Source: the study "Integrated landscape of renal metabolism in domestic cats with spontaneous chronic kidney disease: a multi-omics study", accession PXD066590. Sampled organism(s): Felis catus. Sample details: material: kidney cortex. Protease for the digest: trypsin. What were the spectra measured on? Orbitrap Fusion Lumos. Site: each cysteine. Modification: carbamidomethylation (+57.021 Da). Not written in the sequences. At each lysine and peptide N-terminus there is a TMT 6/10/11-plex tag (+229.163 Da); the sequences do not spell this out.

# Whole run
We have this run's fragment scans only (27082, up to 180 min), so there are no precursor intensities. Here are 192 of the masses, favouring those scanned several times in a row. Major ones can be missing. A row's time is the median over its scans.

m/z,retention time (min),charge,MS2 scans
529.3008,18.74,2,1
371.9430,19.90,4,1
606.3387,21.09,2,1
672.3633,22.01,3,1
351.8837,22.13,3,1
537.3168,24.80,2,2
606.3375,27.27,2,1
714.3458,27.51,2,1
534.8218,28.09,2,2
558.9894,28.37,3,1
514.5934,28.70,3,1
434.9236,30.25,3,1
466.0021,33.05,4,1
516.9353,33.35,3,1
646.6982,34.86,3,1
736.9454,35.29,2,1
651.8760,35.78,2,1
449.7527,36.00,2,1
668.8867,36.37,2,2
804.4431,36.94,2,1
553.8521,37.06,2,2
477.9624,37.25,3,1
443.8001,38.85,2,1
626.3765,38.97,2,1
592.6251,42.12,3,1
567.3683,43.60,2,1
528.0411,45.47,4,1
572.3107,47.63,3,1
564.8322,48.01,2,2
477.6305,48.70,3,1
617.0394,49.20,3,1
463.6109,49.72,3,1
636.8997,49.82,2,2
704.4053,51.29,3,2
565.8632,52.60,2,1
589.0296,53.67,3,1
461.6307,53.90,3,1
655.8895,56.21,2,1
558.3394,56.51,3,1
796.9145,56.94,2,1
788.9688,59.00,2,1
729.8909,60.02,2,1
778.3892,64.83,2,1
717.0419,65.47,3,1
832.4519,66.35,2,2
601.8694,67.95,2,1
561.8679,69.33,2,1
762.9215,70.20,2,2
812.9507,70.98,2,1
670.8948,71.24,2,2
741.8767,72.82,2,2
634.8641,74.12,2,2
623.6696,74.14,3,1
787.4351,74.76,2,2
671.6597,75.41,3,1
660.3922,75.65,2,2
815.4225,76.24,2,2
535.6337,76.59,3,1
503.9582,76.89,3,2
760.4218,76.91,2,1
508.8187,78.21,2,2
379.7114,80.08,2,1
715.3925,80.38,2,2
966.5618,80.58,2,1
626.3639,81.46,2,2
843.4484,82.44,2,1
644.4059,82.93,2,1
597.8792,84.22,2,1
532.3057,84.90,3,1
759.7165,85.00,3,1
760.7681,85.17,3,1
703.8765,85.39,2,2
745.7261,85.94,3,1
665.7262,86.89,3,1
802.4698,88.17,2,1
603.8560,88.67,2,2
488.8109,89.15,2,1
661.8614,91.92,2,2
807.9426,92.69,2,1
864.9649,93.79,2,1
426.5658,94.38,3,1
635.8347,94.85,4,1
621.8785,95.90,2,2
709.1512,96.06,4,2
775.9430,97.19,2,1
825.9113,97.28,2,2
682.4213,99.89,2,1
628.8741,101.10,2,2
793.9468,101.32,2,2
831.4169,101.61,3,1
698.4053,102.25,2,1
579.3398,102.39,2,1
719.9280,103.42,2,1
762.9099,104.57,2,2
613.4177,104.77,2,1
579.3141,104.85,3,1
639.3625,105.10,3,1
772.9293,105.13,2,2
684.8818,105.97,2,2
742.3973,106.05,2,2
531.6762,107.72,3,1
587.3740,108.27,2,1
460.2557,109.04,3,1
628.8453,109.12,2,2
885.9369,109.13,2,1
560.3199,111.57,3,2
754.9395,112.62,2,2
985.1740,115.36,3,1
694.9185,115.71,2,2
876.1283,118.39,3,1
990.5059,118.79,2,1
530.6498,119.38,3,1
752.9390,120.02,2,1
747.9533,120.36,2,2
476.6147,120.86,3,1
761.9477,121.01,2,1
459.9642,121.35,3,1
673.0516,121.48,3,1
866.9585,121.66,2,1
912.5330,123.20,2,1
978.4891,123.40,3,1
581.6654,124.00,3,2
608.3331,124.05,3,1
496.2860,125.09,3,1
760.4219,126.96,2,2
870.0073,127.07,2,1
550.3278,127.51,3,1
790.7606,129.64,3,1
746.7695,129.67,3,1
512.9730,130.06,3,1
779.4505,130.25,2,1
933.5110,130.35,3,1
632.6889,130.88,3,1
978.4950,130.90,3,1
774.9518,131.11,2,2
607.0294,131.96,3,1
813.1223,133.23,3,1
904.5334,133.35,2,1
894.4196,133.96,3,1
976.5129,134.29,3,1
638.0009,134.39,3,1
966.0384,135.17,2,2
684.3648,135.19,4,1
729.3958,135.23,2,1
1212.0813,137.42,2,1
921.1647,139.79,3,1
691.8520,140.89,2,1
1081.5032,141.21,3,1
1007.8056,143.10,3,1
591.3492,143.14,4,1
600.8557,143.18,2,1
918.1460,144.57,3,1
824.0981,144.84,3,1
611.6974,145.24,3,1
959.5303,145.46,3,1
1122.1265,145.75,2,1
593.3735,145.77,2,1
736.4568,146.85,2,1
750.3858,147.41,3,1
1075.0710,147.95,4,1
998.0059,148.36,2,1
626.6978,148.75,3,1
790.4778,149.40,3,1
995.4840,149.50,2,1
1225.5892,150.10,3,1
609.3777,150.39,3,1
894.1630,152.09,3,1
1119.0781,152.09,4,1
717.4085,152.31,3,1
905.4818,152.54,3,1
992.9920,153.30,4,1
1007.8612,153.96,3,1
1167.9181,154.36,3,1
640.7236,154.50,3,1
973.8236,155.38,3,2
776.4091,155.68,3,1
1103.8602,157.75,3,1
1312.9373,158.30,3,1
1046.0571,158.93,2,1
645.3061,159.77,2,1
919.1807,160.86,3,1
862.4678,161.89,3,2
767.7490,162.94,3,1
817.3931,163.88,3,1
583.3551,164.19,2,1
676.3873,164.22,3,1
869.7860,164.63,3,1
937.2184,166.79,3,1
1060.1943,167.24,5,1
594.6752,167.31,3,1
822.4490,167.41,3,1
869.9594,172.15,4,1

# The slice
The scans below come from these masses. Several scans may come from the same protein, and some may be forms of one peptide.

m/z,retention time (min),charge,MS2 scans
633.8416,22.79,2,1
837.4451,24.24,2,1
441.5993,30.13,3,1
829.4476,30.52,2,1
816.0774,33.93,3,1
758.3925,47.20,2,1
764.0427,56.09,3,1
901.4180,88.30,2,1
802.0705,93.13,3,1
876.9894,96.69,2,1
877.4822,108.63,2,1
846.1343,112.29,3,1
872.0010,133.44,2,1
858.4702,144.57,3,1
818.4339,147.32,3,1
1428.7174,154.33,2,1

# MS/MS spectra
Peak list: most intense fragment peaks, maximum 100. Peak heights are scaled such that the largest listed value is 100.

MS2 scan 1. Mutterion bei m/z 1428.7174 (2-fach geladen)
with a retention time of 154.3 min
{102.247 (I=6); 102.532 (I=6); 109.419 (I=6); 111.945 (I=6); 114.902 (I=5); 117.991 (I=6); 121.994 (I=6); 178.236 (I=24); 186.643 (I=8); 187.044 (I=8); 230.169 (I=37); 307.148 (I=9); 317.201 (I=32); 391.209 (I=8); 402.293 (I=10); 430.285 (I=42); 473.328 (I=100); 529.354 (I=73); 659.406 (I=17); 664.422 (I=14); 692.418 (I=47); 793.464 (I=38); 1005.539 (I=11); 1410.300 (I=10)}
Fragment assignments:
- 473.33: y2 +PK
- 659.41: y3 +W
- 317.20: b1 +S
- 430.29: b2 +L
- 529.35: b3 +V
- 692.42: b4 +Y
- 793.46: b5 +T
- 1005.54: b7 +PD
- 402.29: a2
- 664.42: a4
- 230.17: tag ion
Candidate peptides: {"SLVYTPDYDSFTLDSYTWPK": "good, 90%"}
Protein: Malic enzyme (ME3, A0ABI7YKI8)

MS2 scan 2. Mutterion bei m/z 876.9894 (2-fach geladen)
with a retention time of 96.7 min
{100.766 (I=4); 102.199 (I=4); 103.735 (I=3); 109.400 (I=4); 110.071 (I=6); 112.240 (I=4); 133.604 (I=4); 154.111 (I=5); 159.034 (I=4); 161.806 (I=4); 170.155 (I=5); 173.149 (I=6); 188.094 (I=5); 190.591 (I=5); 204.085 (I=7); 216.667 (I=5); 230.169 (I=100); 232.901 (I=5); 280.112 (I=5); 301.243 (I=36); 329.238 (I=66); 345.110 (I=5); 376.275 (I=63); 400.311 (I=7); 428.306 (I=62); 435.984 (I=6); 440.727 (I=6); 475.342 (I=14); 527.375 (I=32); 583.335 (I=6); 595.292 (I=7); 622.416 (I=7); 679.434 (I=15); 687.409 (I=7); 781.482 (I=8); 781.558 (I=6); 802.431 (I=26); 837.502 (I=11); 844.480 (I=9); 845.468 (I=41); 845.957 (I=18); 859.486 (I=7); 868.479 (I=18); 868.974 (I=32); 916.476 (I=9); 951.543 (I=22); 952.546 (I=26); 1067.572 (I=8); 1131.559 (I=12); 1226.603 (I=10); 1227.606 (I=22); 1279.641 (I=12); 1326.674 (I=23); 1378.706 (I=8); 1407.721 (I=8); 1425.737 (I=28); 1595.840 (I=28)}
Fragment assignments:
- 376.28: y1 +K
- 475.34: y2 +V
- 622.42: y3 +F
- 679.43: y4 +G
- 837.50: y6 +GT
- 951.54: y7 +N
- 1226.60: y9 +CD
- 329.24: b1 +V
- 428.31: b2 +V
- 527.38: b3 +V
- 687.41: b4 +C
- 802.43: b5 +D
- 916.48: b6 +N
- 1131.56: b9 +GTG
- 1407.72: y11-NH3
- 301.24: a1
- 400.31: a2
- 868.48: precursor-NH3(2+)
- 230.17: tag ion
- 868.97: precursor-NH3(2+) 13C
- 952.55: y7 13C
Candidate peptides: {"VVVCDNGTGFVK": "firm, 99%"}
Protein: Actin-related protein 2 (CORO2B, A0ABI7XAD3)

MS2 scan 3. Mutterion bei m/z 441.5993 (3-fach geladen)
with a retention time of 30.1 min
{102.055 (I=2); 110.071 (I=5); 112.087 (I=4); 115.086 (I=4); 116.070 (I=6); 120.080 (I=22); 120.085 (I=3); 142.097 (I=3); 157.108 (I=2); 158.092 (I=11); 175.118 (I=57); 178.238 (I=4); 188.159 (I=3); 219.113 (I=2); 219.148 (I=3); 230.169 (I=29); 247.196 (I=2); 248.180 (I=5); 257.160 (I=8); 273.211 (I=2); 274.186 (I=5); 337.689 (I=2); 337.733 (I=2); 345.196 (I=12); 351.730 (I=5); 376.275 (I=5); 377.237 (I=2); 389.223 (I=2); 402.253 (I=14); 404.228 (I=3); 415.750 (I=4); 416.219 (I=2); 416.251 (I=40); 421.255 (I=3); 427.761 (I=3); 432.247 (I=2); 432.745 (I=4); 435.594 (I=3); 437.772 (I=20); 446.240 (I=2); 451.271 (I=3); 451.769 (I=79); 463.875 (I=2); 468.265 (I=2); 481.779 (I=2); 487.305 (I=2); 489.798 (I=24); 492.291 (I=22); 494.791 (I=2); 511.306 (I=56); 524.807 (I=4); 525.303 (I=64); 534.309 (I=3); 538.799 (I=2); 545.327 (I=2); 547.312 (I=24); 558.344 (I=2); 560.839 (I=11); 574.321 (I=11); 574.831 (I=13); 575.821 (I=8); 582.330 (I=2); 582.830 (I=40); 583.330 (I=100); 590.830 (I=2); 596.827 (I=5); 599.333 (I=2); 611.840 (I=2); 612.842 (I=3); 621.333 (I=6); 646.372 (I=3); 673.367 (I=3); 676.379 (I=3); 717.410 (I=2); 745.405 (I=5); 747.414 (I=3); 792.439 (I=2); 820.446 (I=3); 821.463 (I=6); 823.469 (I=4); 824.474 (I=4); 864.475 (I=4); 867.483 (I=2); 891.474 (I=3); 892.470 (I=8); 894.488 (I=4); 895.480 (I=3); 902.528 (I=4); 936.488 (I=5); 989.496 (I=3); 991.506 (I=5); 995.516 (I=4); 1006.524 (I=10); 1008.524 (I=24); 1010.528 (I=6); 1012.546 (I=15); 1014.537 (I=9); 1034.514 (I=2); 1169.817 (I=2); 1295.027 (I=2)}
Fragment assignments:
- 175.12: y1 +R
- 274.19: y2 +V
- 421.26: y3 +F
- 492.29: y4 +A
- 621.33: y5 +E
- 489.80: y6(2+) +K
- 345.20: b1 +D
- 351.73: b2(2+) +K
- 416.25: b3(2+) +E
- 902.53: b4 +A
- 451.77: b4(2+)
- 525.30: b5(2+) +F
- 157.11: y1-H2O
- 158.09: y1-NH3
- 257.16: y2-NH3
- 404.23: y3-NH3
- 435.59: precursor-H2O(3+)
- 558.34: int(KEA)
- 102.06: imm E
- 112.09: imm R-NH3
- 120.08: imm F
- 230.17: tag ion
Candidate peptides: {"DKEAFVR": "firm, 99%"}
Protein: Malic enzyme (ME3, A0ABI7YKI8)

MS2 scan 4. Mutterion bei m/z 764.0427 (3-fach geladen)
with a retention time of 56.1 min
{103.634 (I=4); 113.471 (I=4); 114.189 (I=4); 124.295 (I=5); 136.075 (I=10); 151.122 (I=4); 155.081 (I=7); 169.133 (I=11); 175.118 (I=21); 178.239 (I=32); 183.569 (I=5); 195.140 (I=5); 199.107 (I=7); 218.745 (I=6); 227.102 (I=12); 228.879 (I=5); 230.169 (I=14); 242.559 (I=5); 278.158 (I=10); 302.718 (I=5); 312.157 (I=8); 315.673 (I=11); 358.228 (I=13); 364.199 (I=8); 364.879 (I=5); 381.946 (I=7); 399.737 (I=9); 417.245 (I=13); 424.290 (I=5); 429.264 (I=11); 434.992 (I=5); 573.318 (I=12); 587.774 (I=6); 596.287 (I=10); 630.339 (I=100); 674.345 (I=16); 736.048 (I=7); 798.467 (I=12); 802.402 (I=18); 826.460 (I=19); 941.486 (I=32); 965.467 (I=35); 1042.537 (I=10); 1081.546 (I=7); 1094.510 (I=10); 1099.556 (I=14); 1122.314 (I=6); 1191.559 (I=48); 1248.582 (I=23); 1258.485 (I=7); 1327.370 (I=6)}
Fragment assignments:
- 175.12: y1 +R
- 417.25: y3 +LE
- 674.35: y5 +QE
- 802.40: y6 +Q
- 965.47: y7 +Y
- 1094.51: y8 +E
- 1191.56: y9 +P
- 596.29: y9(2+)
- 1248.58: y10 +G
- 358.23: b1 +Q
- 429.26: b2 +A
- 573.32: b4 +SG
- 630.34: b5 +G
- 826.46: b7 +PV
- 941.49: b8 +D
- 1042.54: b9 +T
- 1099.56: b10 +G
- 587.77: y9-NH3(2+)
- 1081.55: b10-H2O
- 798.47: a7
- 155.08: int(GP)
- 199.11: int(PE-CO)
- 227.10: int(PE)
- 312.16: int(PVD)
- 136.08: imm Y
- 230.17: tag ion
Candidate peptides: {"QASGGPVDTGPEYQQELER": "firm, 99%"}
Protein: ATP synthase peripheral stalk subunit F6, mitochondrial (ATP5PF, A0ABI7YEX0)

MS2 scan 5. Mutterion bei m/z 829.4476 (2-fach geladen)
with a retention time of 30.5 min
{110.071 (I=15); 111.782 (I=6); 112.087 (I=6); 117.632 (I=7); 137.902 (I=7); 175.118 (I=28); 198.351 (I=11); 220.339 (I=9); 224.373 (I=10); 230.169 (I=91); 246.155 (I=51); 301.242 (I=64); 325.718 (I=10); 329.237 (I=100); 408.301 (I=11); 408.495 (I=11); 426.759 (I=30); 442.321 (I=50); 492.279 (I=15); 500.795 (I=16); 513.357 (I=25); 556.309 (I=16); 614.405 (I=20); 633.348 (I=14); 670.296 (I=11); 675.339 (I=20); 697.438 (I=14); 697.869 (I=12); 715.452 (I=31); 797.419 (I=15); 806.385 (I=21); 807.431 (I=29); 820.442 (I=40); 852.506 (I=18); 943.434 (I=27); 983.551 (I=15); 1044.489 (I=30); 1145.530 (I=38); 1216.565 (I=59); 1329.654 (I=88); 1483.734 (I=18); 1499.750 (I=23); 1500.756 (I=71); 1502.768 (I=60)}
Fragment assignments:
- 175.12: y1 +R
- 246.16: y2 +A
- 675.34: y6
- 806.39: y7 +M
- 943.43: y8 +H
- 1044.49: y9 +T
- 1145.53: y10 +T
- 1216.57: y11 +A
- 1329.65: y12 +L
- 329.24: b1 +V
- 442.32: b2 +L
- 513.36: b3 +A
- 614.41: b4 +T
- 715.45: b5 +T
- 852.51: b6 +H
- 426.76: b6(2+)
- 983.55: b7 +M
- 492.28: b7(2+)
- 556.31: b8(2+) +Q
- 697.44: b5-H2O
- 633.35: b10-H2O(2+)
- 697.87: b11-H2O(2+)
- 301.24: a1
- 820.44: precursor-H2O(2+)
- 110.07: imm H
- 112.09: imm R-NH3
- 230.17: tag ion
Candidate peptides: {"VLATTHMQATEAR": "firm, 99%"}
Protein: Aminopeptidase N (ANPEP, P79171)

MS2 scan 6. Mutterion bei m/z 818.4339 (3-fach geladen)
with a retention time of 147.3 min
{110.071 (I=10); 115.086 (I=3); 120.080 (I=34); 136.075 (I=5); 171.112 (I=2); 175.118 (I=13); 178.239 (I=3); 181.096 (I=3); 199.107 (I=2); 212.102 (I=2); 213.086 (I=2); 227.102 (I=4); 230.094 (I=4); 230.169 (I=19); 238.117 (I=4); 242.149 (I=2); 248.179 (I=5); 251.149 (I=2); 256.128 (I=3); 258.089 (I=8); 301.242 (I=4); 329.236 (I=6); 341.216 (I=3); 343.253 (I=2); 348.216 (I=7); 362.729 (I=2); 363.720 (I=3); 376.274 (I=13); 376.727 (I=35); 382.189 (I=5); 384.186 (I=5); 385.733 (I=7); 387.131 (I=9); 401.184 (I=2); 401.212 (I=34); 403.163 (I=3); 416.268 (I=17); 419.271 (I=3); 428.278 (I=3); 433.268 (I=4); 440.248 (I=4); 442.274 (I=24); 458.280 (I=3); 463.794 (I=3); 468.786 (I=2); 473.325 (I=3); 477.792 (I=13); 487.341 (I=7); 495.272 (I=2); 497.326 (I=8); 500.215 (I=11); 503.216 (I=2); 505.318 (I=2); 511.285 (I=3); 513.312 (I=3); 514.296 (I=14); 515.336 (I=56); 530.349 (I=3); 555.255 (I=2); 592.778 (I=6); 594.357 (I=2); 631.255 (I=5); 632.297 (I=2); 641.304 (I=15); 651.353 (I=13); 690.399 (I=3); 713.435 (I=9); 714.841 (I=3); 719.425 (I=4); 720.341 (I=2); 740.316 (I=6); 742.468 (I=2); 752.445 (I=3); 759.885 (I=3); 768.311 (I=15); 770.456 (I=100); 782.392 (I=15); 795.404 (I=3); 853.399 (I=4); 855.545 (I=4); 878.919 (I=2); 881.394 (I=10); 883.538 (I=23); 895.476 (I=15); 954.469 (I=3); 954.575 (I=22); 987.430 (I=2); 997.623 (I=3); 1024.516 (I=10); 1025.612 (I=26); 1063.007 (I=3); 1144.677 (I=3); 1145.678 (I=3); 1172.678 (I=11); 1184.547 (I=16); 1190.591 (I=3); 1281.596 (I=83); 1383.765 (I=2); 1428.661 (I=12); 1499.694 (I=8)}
Fragment assignments:
- 175.12: y1 +R
- 401.21: y3 +PE
- 514.30: y4 +I
- 651.35: y5 +H
- 782.39: y6 +M
- 895.48: y7 +L
- 1024.52: y8 +E
- 1184.55: y9 +C
- 592.78: y9(2+)
- 1281.60: y10 +P
- 641.30: y10(2+)
- 1428.66: y11 +F
- 714.84: y11(2+)
- 1499.69: y12 +A
- 329.24: b1 +V
- 416.27: b2 +S
- 515.34: b3 +V
- 713.44: b5 +PT
- 770.46: b6 +G
- 883.54: b7 +L
- 954.58: b8 +A
- 1025.61: b9 +A
- 1172.68: b10 +F
- 384.19: y3-NH3
- 632.30: y10-H2O(2+)
- 497.33: b3-H2O
- 752.45: b6-H2O
- 301.24: a1
- 487.34: a3
- 855.55: a7
- 997.62: a9
- 1144.68: a10
- 171.11: int(GL)
- 181.10: int(PT-H2O)
- 199.11: int(PT)
- 227.10: int(PE)
- 230.09: int(PC-CO)
- 238.12: int(PTG-H2O)
- 242.15: int(GLA)
- 251.15: int(HI)
- 256.13: int(PTG)
- 258.09: int(PC)
- 382.19: int(LMH)
- 387.13: int(PCE)
- 403.16: int(CEL)
- 440.25: int(PTGLA)
- 495.27: int(LMHI)
- 500.22: int(PCEL)
- 511.29: int(PTGLAA)
- 631.26: int(PCELM)
- 768.31: int(PCELMH)
- 110.07: imm H
- 120.08: imm F
- 230.17: tag ion
- 1145.68: a10 13C
Candidate peptides: {"VSVPTGLAAFPCELMHIPER": "firm, 99%"}
Protein: Epoxide hydrolase N-terminal domain-containing protein (EPHX1, A0ABI7WRD4)

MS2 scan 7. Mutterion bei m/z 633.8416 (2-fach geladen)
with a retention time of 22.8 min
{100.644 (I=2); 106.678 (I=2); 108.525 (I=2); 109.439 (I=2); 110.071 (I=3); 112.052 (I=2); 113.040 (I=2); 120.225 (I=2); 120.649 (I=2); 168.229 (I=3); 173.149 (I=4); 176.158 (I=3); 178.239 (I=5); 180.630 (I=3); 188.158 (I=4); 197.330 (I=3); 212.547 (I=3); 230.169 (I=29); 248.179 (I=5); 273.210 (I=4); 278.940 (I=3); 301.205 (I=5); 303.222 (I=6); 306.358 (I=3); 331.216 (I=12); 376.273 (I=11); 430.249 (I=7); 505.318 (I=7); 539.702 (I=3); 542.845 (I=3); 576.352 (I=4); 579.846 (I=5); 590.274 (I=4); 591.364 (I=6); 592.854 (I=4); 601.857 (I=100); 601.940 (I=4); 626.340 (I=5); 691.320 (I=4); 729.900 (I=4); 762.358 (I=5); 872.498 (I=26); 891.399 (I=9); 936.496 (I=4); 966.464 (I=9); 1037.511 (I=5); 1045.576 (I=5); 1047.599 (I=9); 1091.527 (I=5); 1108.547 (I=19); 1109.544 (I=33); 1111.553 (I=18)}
Fragment assignments:
- 376.27: y1 +K
- 505.32: y2 +E
- 576.35: y3 +A
- 966.46: y6 +ECT
- 301.21: b1 +A
- 430.25: b2 +E
- 590.27: b3 +C
- 691.32: b4 +T
- 762.36: b5 +A
- 891.40: b6 +E
- 273.21: a1
- 230.17: tag ion
Candidate peptides: {"AECTAEK": "firm, 99%"}
Protein: Malic enzyme (ME3, A0ABI7YKI8)

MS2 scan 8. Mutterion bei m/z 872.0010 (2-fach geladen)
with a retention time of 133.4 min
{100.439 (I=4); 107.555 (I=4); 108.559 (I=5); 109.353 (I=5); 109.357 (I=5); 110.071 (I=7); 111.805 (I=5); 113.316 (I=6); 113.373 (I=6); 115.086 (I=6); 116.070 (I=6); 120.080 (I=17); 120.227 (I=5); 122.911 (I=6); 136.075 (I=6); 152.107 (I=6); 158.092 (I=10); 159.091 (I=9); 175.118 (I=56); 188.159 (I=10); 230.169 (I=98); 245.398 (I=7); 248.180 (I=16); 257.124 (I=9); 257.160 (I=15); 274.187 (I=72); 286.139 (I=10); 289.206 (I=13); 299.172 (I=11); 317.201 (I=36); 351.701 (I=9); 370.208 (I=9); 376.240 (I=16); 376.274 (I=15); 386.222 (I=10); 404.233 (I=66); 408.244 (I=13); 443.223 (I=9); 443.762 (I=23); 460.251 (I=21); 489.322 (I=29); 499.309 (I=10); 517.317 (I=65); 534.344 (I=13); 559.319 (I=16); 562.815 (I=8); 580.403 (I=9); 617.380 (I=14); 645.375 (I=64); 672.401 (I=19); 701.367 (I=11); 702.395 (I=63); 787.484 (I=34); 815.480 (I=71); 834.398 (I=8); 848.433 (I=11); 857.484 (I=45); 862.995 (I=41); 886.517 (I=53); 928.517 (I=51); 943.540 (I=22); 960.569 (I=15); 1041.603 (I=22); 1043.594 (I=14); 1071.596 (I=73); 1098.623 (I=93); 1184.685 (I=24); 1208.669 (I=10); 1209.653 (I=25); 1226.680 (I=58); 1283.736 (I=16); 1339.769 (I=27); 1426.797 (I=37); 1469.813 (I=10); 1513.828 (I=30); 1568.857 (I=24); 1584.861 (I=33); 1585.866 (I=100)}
Fragment assignments:
- 175.12: y1 +R
- 274.19: y2 +V
- 460.25: y4 +GE
- 559.32: y5 +V
- 672.40: y6 +I
- 857.48: y8 +GQ
- 928.52: y9 +A
- 1041.60: y10 +L
- 1098.62: y11 +G
- 1226.68: y12 +Q
- 1339.77: y13 +L
- 1426.80: y14 +S
- 317.20: b1 +S
- 404.23: b2 +S
- 517.32: b3 +L
- 645.38: b4 +Q
- 702.40: b5 +G
- 815.48: b6 +L
- 886.52: b7 +A
- 943.54: b8 +G
- 1071.60: b9 +Q
- 1184.69: b10 +I
- 1469.81: b13 +VGE
- 158.09: y1-NH3
- 257.16: y2-NH3
- 443.22: y4-NH3
- 1208.67: y12-H2O
- 1209.65: y12-NH3
- 386.22: b2-H2O
- 499.31: b3-H2O
- 289.21: a1
- 376.24: a2
- 489.32: a3
- 617.38: a4
- 787.48: a6
- 863.00: precursor-H2O(2+)
- 257.12: int(AGQ)
- 286.14: int(VGE)
- 299.17: int(LQG)
- 370.21: int(QGLA)
- 230.17: tag ion
Candidate peptides: {"SSLQGLAGQIVGEVR": "firm, 99%"}
Protein: Regulator of microtubule dynamics protein 3 (RMDN3, A0ABI7XJ25)

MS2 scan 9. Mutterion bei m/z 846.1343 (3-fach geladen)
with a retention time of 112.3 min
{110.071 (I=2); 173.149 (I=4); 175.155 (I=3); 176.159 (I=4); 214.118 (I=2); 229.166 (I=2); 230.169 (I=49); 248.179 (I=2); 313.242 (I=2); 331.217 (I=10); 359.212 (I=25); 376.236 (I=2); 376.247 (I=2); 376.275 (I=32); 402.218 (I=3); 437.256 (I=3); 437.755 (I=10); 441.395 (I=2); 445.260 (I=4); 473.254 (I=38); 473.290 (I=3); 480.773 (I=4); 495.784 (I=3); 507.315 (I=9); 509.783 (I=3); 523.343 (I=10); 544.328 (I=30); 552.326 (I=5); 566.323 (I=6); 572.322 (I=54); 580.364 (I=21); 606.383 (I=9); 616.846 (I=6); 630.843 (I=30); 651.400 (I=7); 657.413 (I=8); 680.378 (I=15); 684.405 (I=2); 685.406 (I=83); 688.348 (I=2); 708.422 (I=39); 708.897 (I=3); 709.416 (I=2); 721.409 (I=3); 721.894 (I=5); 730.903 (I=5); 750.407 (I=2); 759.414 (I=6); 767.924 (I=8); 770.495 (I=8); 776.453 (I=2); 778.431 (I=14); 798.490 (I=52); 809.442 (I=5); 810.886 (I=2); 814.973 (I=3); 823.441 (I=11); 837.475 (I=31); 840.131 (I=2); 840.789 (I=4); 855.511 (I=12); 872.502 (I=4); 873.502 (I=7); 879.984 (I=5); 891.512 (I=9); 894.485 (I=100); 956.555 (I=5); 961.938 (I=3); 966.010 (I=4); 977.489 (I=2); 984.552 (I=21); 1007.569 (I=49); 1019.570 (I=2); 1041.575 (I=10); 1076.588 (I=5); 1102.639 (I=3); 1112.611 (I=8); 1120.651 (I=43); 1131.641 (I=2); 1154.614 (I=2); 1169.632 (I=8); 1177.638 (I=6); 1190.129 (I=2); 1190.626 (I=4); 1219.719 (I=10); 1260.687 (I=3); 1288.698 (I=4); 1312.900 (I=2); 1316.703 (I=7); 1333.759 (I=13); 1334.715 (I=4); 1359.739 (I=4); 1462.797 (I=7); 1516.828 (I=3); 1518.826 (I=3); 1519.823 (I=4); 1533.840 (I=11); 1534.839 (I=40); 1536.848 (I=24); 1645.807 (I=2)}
Fragment assignments:
- 376.28: y1 +K
- 507.32: y2 +M
- 606.38: y3 +V
- 721.41: y4 +D
- 778.43: y5 +G
- 891.51: y6 +L
- 1019.57: y7 +Q
- 1076.59: y8 +G
- 1177.64: y9 +T
- 1518.83: y12 +LEV
- 402.22: b2 +GD
- 437.76: b4(2+) +KD
- 509.78: b6(2+) +GS
- 1131.64: b7 +L
- 566.32: b7(2+)
- 1260.69: b8 +E
- 630.84: b8(2+)
- 1359.74: b9 +V
- 680.38: b9(2+)
- 730.90: b10(2+) +T
- 759.41: b11(2+) +G
- 823.44: b12(2+) +Q
- 879.98: b13(2+) +L
- 966.01: b15(2+) +GD
- 873.50: y6-H2O
- 437.26: y6-H2O(2+)
- 721.89: b10-H2O(2+)
- 750.41: b11-H2O(2+)
- 840.13: precursor-H2O(3+)
- 230.17: tag ion
- 1519.82: y12 13C
Candidate peptides: {"GDKDGSLEVTGQLGDVMK": "firm, 99%"}
Protein: Lon protease homolog, mitochondrial (LONP1, A0ABI7ZML1)

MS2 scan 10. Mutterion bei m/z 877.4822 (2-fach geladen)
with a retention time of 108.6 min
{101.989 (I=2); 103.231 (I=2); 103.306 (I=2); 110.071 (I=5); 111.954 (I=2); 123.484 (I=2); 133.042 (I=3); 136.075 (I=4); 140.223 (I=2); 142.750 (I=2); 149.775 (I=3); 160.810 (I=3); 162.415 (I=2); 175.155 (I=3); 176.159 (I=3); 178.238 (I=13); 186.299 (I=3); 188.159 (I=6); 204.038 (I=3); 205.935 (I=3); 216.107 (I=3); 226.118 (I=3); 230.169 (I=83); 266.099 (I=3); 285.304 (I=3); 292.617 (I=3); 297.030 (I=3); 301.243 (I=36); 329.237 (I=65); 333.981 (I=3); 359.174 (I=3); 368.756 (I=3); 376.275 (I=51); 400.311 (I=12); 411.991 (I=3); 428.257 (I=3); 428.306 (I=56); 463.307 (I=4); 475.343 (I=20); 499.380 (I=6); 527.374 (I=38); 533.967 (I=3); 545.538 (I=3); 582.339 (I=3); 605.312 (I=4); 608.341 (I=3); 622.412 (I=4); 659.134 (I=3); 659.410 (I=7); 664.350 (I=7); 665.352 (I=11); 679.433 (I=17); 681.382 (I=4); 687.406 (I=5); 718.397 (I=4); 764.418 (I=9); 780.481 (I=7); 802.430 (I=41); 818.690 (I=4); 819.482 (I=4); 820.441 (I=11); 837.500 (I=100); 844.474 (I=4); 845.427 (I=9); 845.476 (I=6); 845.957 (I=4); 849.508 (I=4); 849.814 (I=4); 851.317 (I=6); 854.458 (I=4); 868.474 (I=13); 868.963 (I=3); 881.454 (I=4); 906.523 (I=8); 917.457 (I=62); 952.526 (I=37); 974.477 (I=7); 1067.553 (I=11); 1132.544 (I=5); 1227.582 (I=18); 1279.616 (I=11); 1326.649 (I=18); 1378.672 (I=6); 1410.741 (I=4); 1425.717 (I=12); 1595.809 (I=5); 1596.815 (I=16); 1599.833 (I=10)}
Compared with scan 2, this peptide measures about 0.99 Da heavier. Shared peaks include that scan's b3, b4, b5, y1, y2, y3, y4 and y6. Shifted by that mass: that scan's b6 to 917.46, b9 to 1132.54, y7 to 952.53, y9 to 1227.58.
Fragment assignments:
- 376.28: y1 +K
- 475.34: y2 +V
- 622.41: y3 +F
- 679.43: y4 +G
- 780.48: y5 +T
- 837.50: y6 +G
- 952.53: y7 +N[+0.9840]
- 1067.55: y8 +D
- 1227.58: y9 +C
- 1326.65: y10 +V
- 1425.72: y11 +V
- 329.24: b1 +V
- 428.31: b2 +V
- 527.37: b3 +V
- 687.41: b4 +C
- 802.43: b5 +D
- 917.46: b6 +N[+0.9840]
- 974.48: b7 +G
- 1132.54: b9 +TG
- 1279.62: b10 +F
- 1378.67: b11 +V
- 819.48: y6-H2O
- 301.24: a1
- 400.31: a2
- 499.38: a3
- 659.41: a4
- 868.47: precursor-H2O(2+)
- 868.96: precursor-NH3(2+)
- 359.17: int(VVC)
- 133.04: imm C(cam)
- 230.17: tag ion
Candidate peptides: {"VVVCDN[+0.9840]GTGFVK": "firm, 99%"}
Protein: Actin-related protein 2 (CORO2B, A0ABI7XAD3)

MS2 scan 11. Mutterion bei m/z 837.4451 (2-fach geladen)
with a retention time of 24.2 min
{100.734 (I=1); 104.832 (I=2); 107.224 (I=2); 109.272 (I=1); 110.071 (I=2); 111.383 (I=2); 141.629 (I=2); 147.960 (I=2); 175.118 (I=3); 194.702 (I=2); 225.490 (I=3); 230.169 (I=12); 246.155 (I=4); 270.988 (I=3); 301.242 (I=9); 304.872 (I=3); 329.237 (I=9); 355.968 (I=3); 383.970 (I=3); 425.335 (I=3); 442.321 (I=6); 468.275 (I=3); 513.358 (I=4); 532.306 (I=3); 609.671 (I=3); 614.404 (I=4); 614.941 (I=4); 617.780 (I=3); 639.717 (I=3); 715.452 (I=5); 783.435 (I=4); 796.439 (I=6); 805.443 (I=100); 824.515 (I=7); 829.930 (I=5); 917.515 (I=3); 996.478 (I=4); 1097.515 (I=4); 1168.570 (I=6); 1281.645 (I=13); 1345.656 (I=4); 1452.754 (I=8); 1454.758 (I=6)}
Relative to scan 5, this peptide measures about 16.00 Da heavier. Recurring here: scan 5's b1, b2, b3, b4, b5, y1 and y2. Shifted by that mass: that scan's y12 to 1345.66.
Fragment assignments:
- 175.12: y1 +R
- 246.16: y2 +A
- 1345.66: y12
- 329.24: b1 +V
- 442.32: b2 +L
- 513.36: b3 +A
- 614.40: b4 +T
- 715.45: b5 +T
- 996.48: y9-CH4SO
- 1168.57: y11-CH4SO
- 1281.65: y12-CH4SO
- 301.24: a1
- 805.44: precursor-CH4SO(2+)
- 110.07: imm H
- 230.17: tag ion
Candidate peptides: {"VLATTHM[+15.9949]QATEAR": "firm, 99%"}
Protein: Aminopeptidase N (ANPEP, P79171)

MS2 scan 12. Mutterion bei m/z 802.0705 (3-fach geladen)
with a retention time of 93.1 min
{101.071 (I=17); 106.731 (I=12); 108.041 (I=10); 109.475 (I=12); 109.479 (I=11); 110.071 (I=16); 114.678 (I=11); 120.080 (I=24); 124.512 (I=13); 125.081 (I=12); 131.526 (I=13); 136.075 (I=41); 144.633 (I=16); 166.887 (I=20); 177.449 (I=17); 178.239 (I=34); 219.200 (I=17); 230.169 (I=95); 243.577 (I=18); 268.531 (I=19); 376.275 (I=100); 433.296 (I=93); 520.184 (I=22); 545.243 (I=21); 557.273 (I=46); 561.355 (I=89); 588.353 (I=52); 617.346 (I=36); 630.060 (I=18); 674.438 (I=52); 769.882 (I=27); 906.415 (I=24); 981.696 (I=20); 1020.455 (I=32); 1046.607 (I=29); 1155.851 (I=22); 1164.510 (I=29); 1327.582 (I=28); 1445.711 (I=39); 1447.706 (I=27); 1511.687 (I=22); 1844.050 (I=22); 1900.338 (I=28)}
Fragment assignments:
- 376.28: y1 +K
- 433.30: y2 +G
- 561.36: y3 +Q
- 674.44: y4 +L
- 617.35: b4
- 906.42: b6 +CE
- 1020.46: b7 +N
- 1164.51: b9 +SG
- 1327.58: b10 +Y
- 101.07: imm Q
- 120.08: imm F
- 136.08: imm Y
- 230.17: tag ion
Candidate peptides: {"NSSVCENSGYFQQLQGK": "firm, 99%"}
Protein: 5'-nucleotidase (NT5C3A, A0ABI8A2J0)

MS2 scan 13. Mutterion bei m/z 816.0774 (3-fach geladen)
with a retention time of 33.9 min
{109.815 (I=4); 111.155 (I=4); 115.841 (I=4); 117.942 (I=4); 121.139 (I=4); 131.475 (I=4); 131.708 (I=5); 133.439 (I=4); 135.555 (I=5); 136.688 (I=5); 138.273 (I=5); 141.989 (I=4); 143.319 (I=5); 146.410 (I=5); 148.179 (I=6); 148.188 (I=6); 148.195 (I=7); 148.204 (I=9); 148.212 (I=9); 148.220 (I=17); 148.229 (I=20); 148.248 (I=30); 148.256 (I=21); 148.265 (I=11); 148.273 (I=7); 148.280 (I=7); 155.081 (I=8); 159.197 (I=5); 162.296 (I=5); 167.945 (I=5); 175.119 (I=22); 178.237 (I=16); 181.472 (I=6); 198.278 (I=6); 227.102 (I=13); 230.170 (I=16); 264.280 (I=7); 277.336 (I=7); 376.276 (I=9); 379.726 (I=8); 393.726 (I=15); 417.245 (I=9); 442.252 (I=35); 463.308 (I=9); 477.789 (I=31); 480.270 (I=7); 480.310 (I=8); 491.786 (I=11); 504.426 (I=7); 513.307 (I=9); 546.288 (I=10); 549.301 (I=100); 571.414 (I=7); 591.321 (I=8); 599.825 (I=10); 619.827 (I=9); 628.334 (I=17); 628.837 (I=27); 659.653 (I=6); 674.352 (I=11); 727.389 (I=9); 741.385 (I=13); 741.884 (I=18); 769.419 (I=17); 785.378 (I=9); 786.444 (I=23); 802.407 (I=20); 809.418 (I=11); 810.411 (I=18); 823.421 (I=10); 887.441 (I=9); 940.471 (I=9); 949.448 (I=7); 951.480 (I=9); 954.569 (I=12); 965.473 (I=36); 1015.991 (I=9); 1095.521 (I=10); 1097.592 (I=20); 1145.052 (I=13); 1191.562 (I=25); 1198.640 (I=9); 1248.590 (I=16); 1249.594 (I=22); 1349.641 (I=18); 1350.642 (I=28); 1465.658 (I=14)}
Against scan 4, the neutral mass is about 156.10 Da heavier. The peaks in common include scan 4's y1, y3, y5, y6, y7, y9 and y10. Moved by the same mass: scan 4's b5 to 786.44 (b6 here), b8 to 1097.59 (b9 here), b9 to 1198.64 (b10 here).
Fragment assignments:
- 175.12: y1 +R
- 417.25: y3 +LE
- 546.29: y4 +E
- 674.35: y5 +Q
- 802.41: y6 +Q
- 965.47: y7 +Y
- 1191.56: y9 +PE
- 1248.59: y10 +G
- 1349.64: y11 +T
- 786.44: b6
- 393.73: b6(2+)
- 442.25: b7(2+) +P
- 491.79: b8(2+) +V
- 1097.59: b9 +D
- 549.30: b9(2+)
- 1198.64: b10 +T
- 599.83: b10(2+)
- 628.33: b11(2+) +G
- 741.39: b13(2+) +PE
- 785.38: y6-NH3
- 769.42: b6-NH3
- 619.83: b11-NH3(2+)
- 810.41: precursor-NH3(3+)
- 155.08: int(GP)
- 227.10: int(PE)
- 230.17: tag ion
- 628.84: b11(2+) 13C
- 741.88: b13(2+) 13C
- 1249.59: y10 13C
- 1350.64: y11 13C
Candidate peptides: {"RQASGGPVDTGPEYQQELER": "firm, 99%"}
Protein: ATP synthase peripheral stalk subunit F6, mitochondrial (ATP5PF, A0ABI7YEX0)

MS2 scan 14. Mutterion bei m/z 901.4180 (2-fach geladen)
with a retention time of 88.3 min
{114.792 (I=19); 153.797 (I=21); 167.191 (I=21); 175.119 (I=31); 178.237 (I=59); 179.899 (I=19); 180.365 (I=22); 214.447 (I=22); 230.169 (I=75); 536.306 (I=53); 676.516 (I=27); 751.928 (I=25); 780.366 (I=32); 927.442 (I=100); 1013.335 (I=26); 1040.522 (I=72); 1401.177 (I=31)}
Fragment assignments: -
Candidate peptides: no peptide assigned

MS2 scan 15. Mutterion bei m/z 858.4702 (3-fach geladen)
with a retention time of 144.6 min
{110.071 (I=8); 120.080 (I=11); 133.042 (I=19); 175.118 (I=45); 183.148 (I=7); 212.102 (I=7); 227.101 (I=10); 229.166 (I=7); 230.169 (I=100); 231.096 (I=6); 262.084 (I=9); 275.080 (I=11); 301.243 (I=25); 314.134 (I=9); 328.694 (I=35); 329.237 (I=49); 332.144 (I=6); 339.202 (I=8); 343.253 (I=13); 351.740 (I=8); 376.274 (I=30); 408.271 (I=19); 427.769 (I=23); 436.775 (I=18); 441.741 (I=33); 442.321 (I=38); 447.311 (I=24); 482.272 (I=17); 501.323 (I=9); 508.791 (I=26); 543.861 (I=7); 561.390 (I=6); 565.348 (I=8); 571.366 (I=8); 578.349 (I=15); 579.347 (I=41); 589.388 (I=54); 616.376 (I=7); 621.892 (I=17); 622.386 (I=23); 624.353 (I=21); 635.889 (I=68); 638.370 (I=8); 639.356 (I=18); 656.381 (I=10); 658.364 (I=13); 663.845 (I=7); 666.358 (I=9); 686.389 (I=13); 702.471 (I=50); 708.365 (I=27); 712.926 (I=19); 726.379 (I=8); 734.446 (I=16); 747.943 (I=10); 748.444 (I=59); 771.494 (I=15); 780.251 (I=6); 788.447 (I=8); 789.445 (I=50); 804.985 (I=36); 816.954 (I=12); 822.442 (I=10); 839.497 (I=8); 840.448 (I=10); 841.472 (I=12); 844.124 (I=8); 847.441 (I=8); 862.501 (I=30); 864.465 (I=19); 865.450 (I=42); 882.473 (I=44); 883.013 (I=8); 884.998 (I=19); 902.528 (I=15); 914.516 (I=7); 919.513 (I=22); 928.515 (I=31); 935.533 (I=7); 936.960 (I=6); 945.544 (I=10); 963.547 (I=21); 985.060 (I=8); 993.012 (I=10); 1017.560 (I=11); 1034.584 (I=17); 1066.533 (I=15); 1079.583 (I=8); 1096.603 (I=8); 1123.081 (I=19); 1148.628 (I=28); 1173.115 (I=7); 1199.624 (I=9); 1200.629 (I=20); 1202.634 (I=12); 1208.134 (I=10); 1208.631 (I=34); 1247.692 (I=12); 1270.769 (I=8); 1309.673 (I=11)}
Fragment assignments:
- 175.12: y1 +R
- 656.38: y5
- 328.69: y5(2+)
- 882.47: y7 +PE
- 441.74: y7(2+)
- 1096.60: y9 +TI
- 663.85: y11(2+) +TE
- 993.01: y17(2+)
- 1066.53: y18(2+) +F
- 1123.08: y19(2+) +L
- 329.24: b1 +V
- 442.32: b2 +L
- 589.39: b3 +F
- 702.47: b4 +I
- 862.50: b5 +C
- 963.55: b6 +T
- 1034.58: b7 +A
- 1148.63: b8 +N
- 1247.69: b9 +V
- 638.37: y5-H2O
- 639.36: y5-NH3
- 864.47: y7-H2O
- 865.45: y7-NH3
- 1079.58: y9-NH3
- 1208.63: y10-NH3
- 1309.67: y11-NH3
- 847.44: y15-H2O(2+)
- 945.54: b6-H2O
- 301.24: a1
- 561.39: a3
- 314.13: int(TET-H2O)
- 332.14: int(TET)
- 482.27: int(PLRD)
- 708.37: int(PEPLRD)
- 120.08: imm F
- 133.04: imm C(cam)
- 230.17: tag ion
Candidate peptides: {"VLFICTANVTETIPEPLRDR": "firm, 99%"}
Protein: Lon protease homolog, mitochondrial (LONP1, A0ABI7ZML1)

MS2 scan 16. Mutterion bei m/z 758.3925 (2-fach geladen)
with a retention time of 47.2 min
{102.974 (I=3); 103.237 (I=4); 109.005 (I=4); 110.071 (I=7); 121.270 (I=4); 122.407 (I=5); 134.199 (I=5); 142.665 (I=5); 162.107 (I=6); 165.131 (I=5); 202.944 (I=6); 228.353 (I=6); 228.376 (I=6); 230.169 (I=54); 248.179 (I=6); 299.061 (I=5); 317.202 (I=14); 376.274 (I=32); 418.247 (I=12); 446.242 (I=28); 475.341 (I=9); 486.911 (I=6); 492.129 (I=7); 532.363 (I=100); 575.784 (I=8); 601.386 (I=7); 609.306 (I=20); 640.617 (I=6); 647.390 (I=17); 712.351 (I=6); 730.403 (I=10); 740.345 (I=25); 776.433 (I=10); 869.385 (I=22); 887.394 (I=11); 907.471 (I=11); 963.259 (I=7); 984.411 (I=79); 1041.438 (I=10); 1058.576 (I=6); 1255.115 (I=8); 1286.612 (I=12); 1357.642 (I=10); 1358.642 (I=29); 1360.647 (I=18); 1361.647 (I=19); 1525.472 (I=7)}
Fragment assignments:
- 376.27: y1 +K
- 475.34: y2 +V
- 532.36: y3 +G
- 647.39: y4 +N[+0.9840]
- 776.43: y5 +E
- 907.47: y6 +M
- 317.20: b1 +S
- 446.24: b2 +E
- 609.31: b3 +Y
- 740.35: b4 +M
- 869.39: b5 +E
- 984.41: b6 +N[+0.9840]
- 1041.44: b7 +G
- 418.25: a2
- 712.35: a4
- 230.17: tag ion
Candidate peptides: {"SEYMEN[+0.9840]GVK": "firm, 99%"}
Protein: Aminopeptidase N (ANPEP, P79171)

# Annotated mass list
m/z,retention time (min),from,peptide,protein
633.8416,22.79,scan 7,AECTAEK,ME3
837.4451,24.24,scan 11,VLATTHM[+15.9949]QATEAR,ANPEP
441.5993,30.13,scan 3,DKEAFVR,ME3
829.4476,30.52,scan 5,VLATTHMQATEAR,ANPEP
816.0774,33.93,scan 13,RQASGGPVDTGPEYQQELER,ATP5PF
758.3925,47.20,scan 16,SEYMEN[+0.9840]GVK,ANPEP
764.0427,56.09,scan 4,QASGGPVDTGPEYQQELER,ATP5PF
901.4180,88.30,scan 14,no label,-
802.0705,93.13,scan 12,NSSVCENSGYFQQLQGK,NT5C3A
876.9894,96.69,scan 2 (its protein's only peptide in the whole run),VVVCDNGTGFVK,CORO2B (rests on one peptide)
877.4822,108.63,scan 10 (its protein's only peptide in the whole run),VVVCDN[+0.9840]GTGFVK,CORO2B (rests on one peptide)
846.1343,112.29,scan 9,GDKDGSLEVTGQLGDVMK,LONP1
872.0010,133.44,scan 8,SSLQGLAGQIVGEVR,RMDN3
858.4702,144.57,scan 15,VLFICTANVTETIPEPLRDR,LONP1
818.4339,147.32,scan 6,VSVPTGLAAFPCELMHIPER,EPHX1
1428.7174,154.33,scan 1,SLVYTPDYDSFTLDSYTWPK,ME3

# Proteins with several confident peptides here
- Scans 1, 3 and 7: 3 peptides of Malic enzyme (ME3, A0ABI7YKI8). These scans cover residues 546-552 and 668-694 of its 702 residues.
- Scans 4 and 13: 2 peptides of ATP synthase peripheral stalk subunit F6, mitochondrial (ATP5PF, A0ABI7YEX0). These scans cover residues 67-86 of its 121 residues.
- Scans 5, 11 and 16: 2 peptides of Aminopeptidase N (ANPEP, P79171). These scans cover residues 195-203 and 205-217 of its 967 residues.
- Scans 9 and 15: 2 peptides of Lon protease homolog, mitochondrial (LONP1, A0ABI7ZML1). These scans cover residues 634-653 and 795-812 of its 960 residues.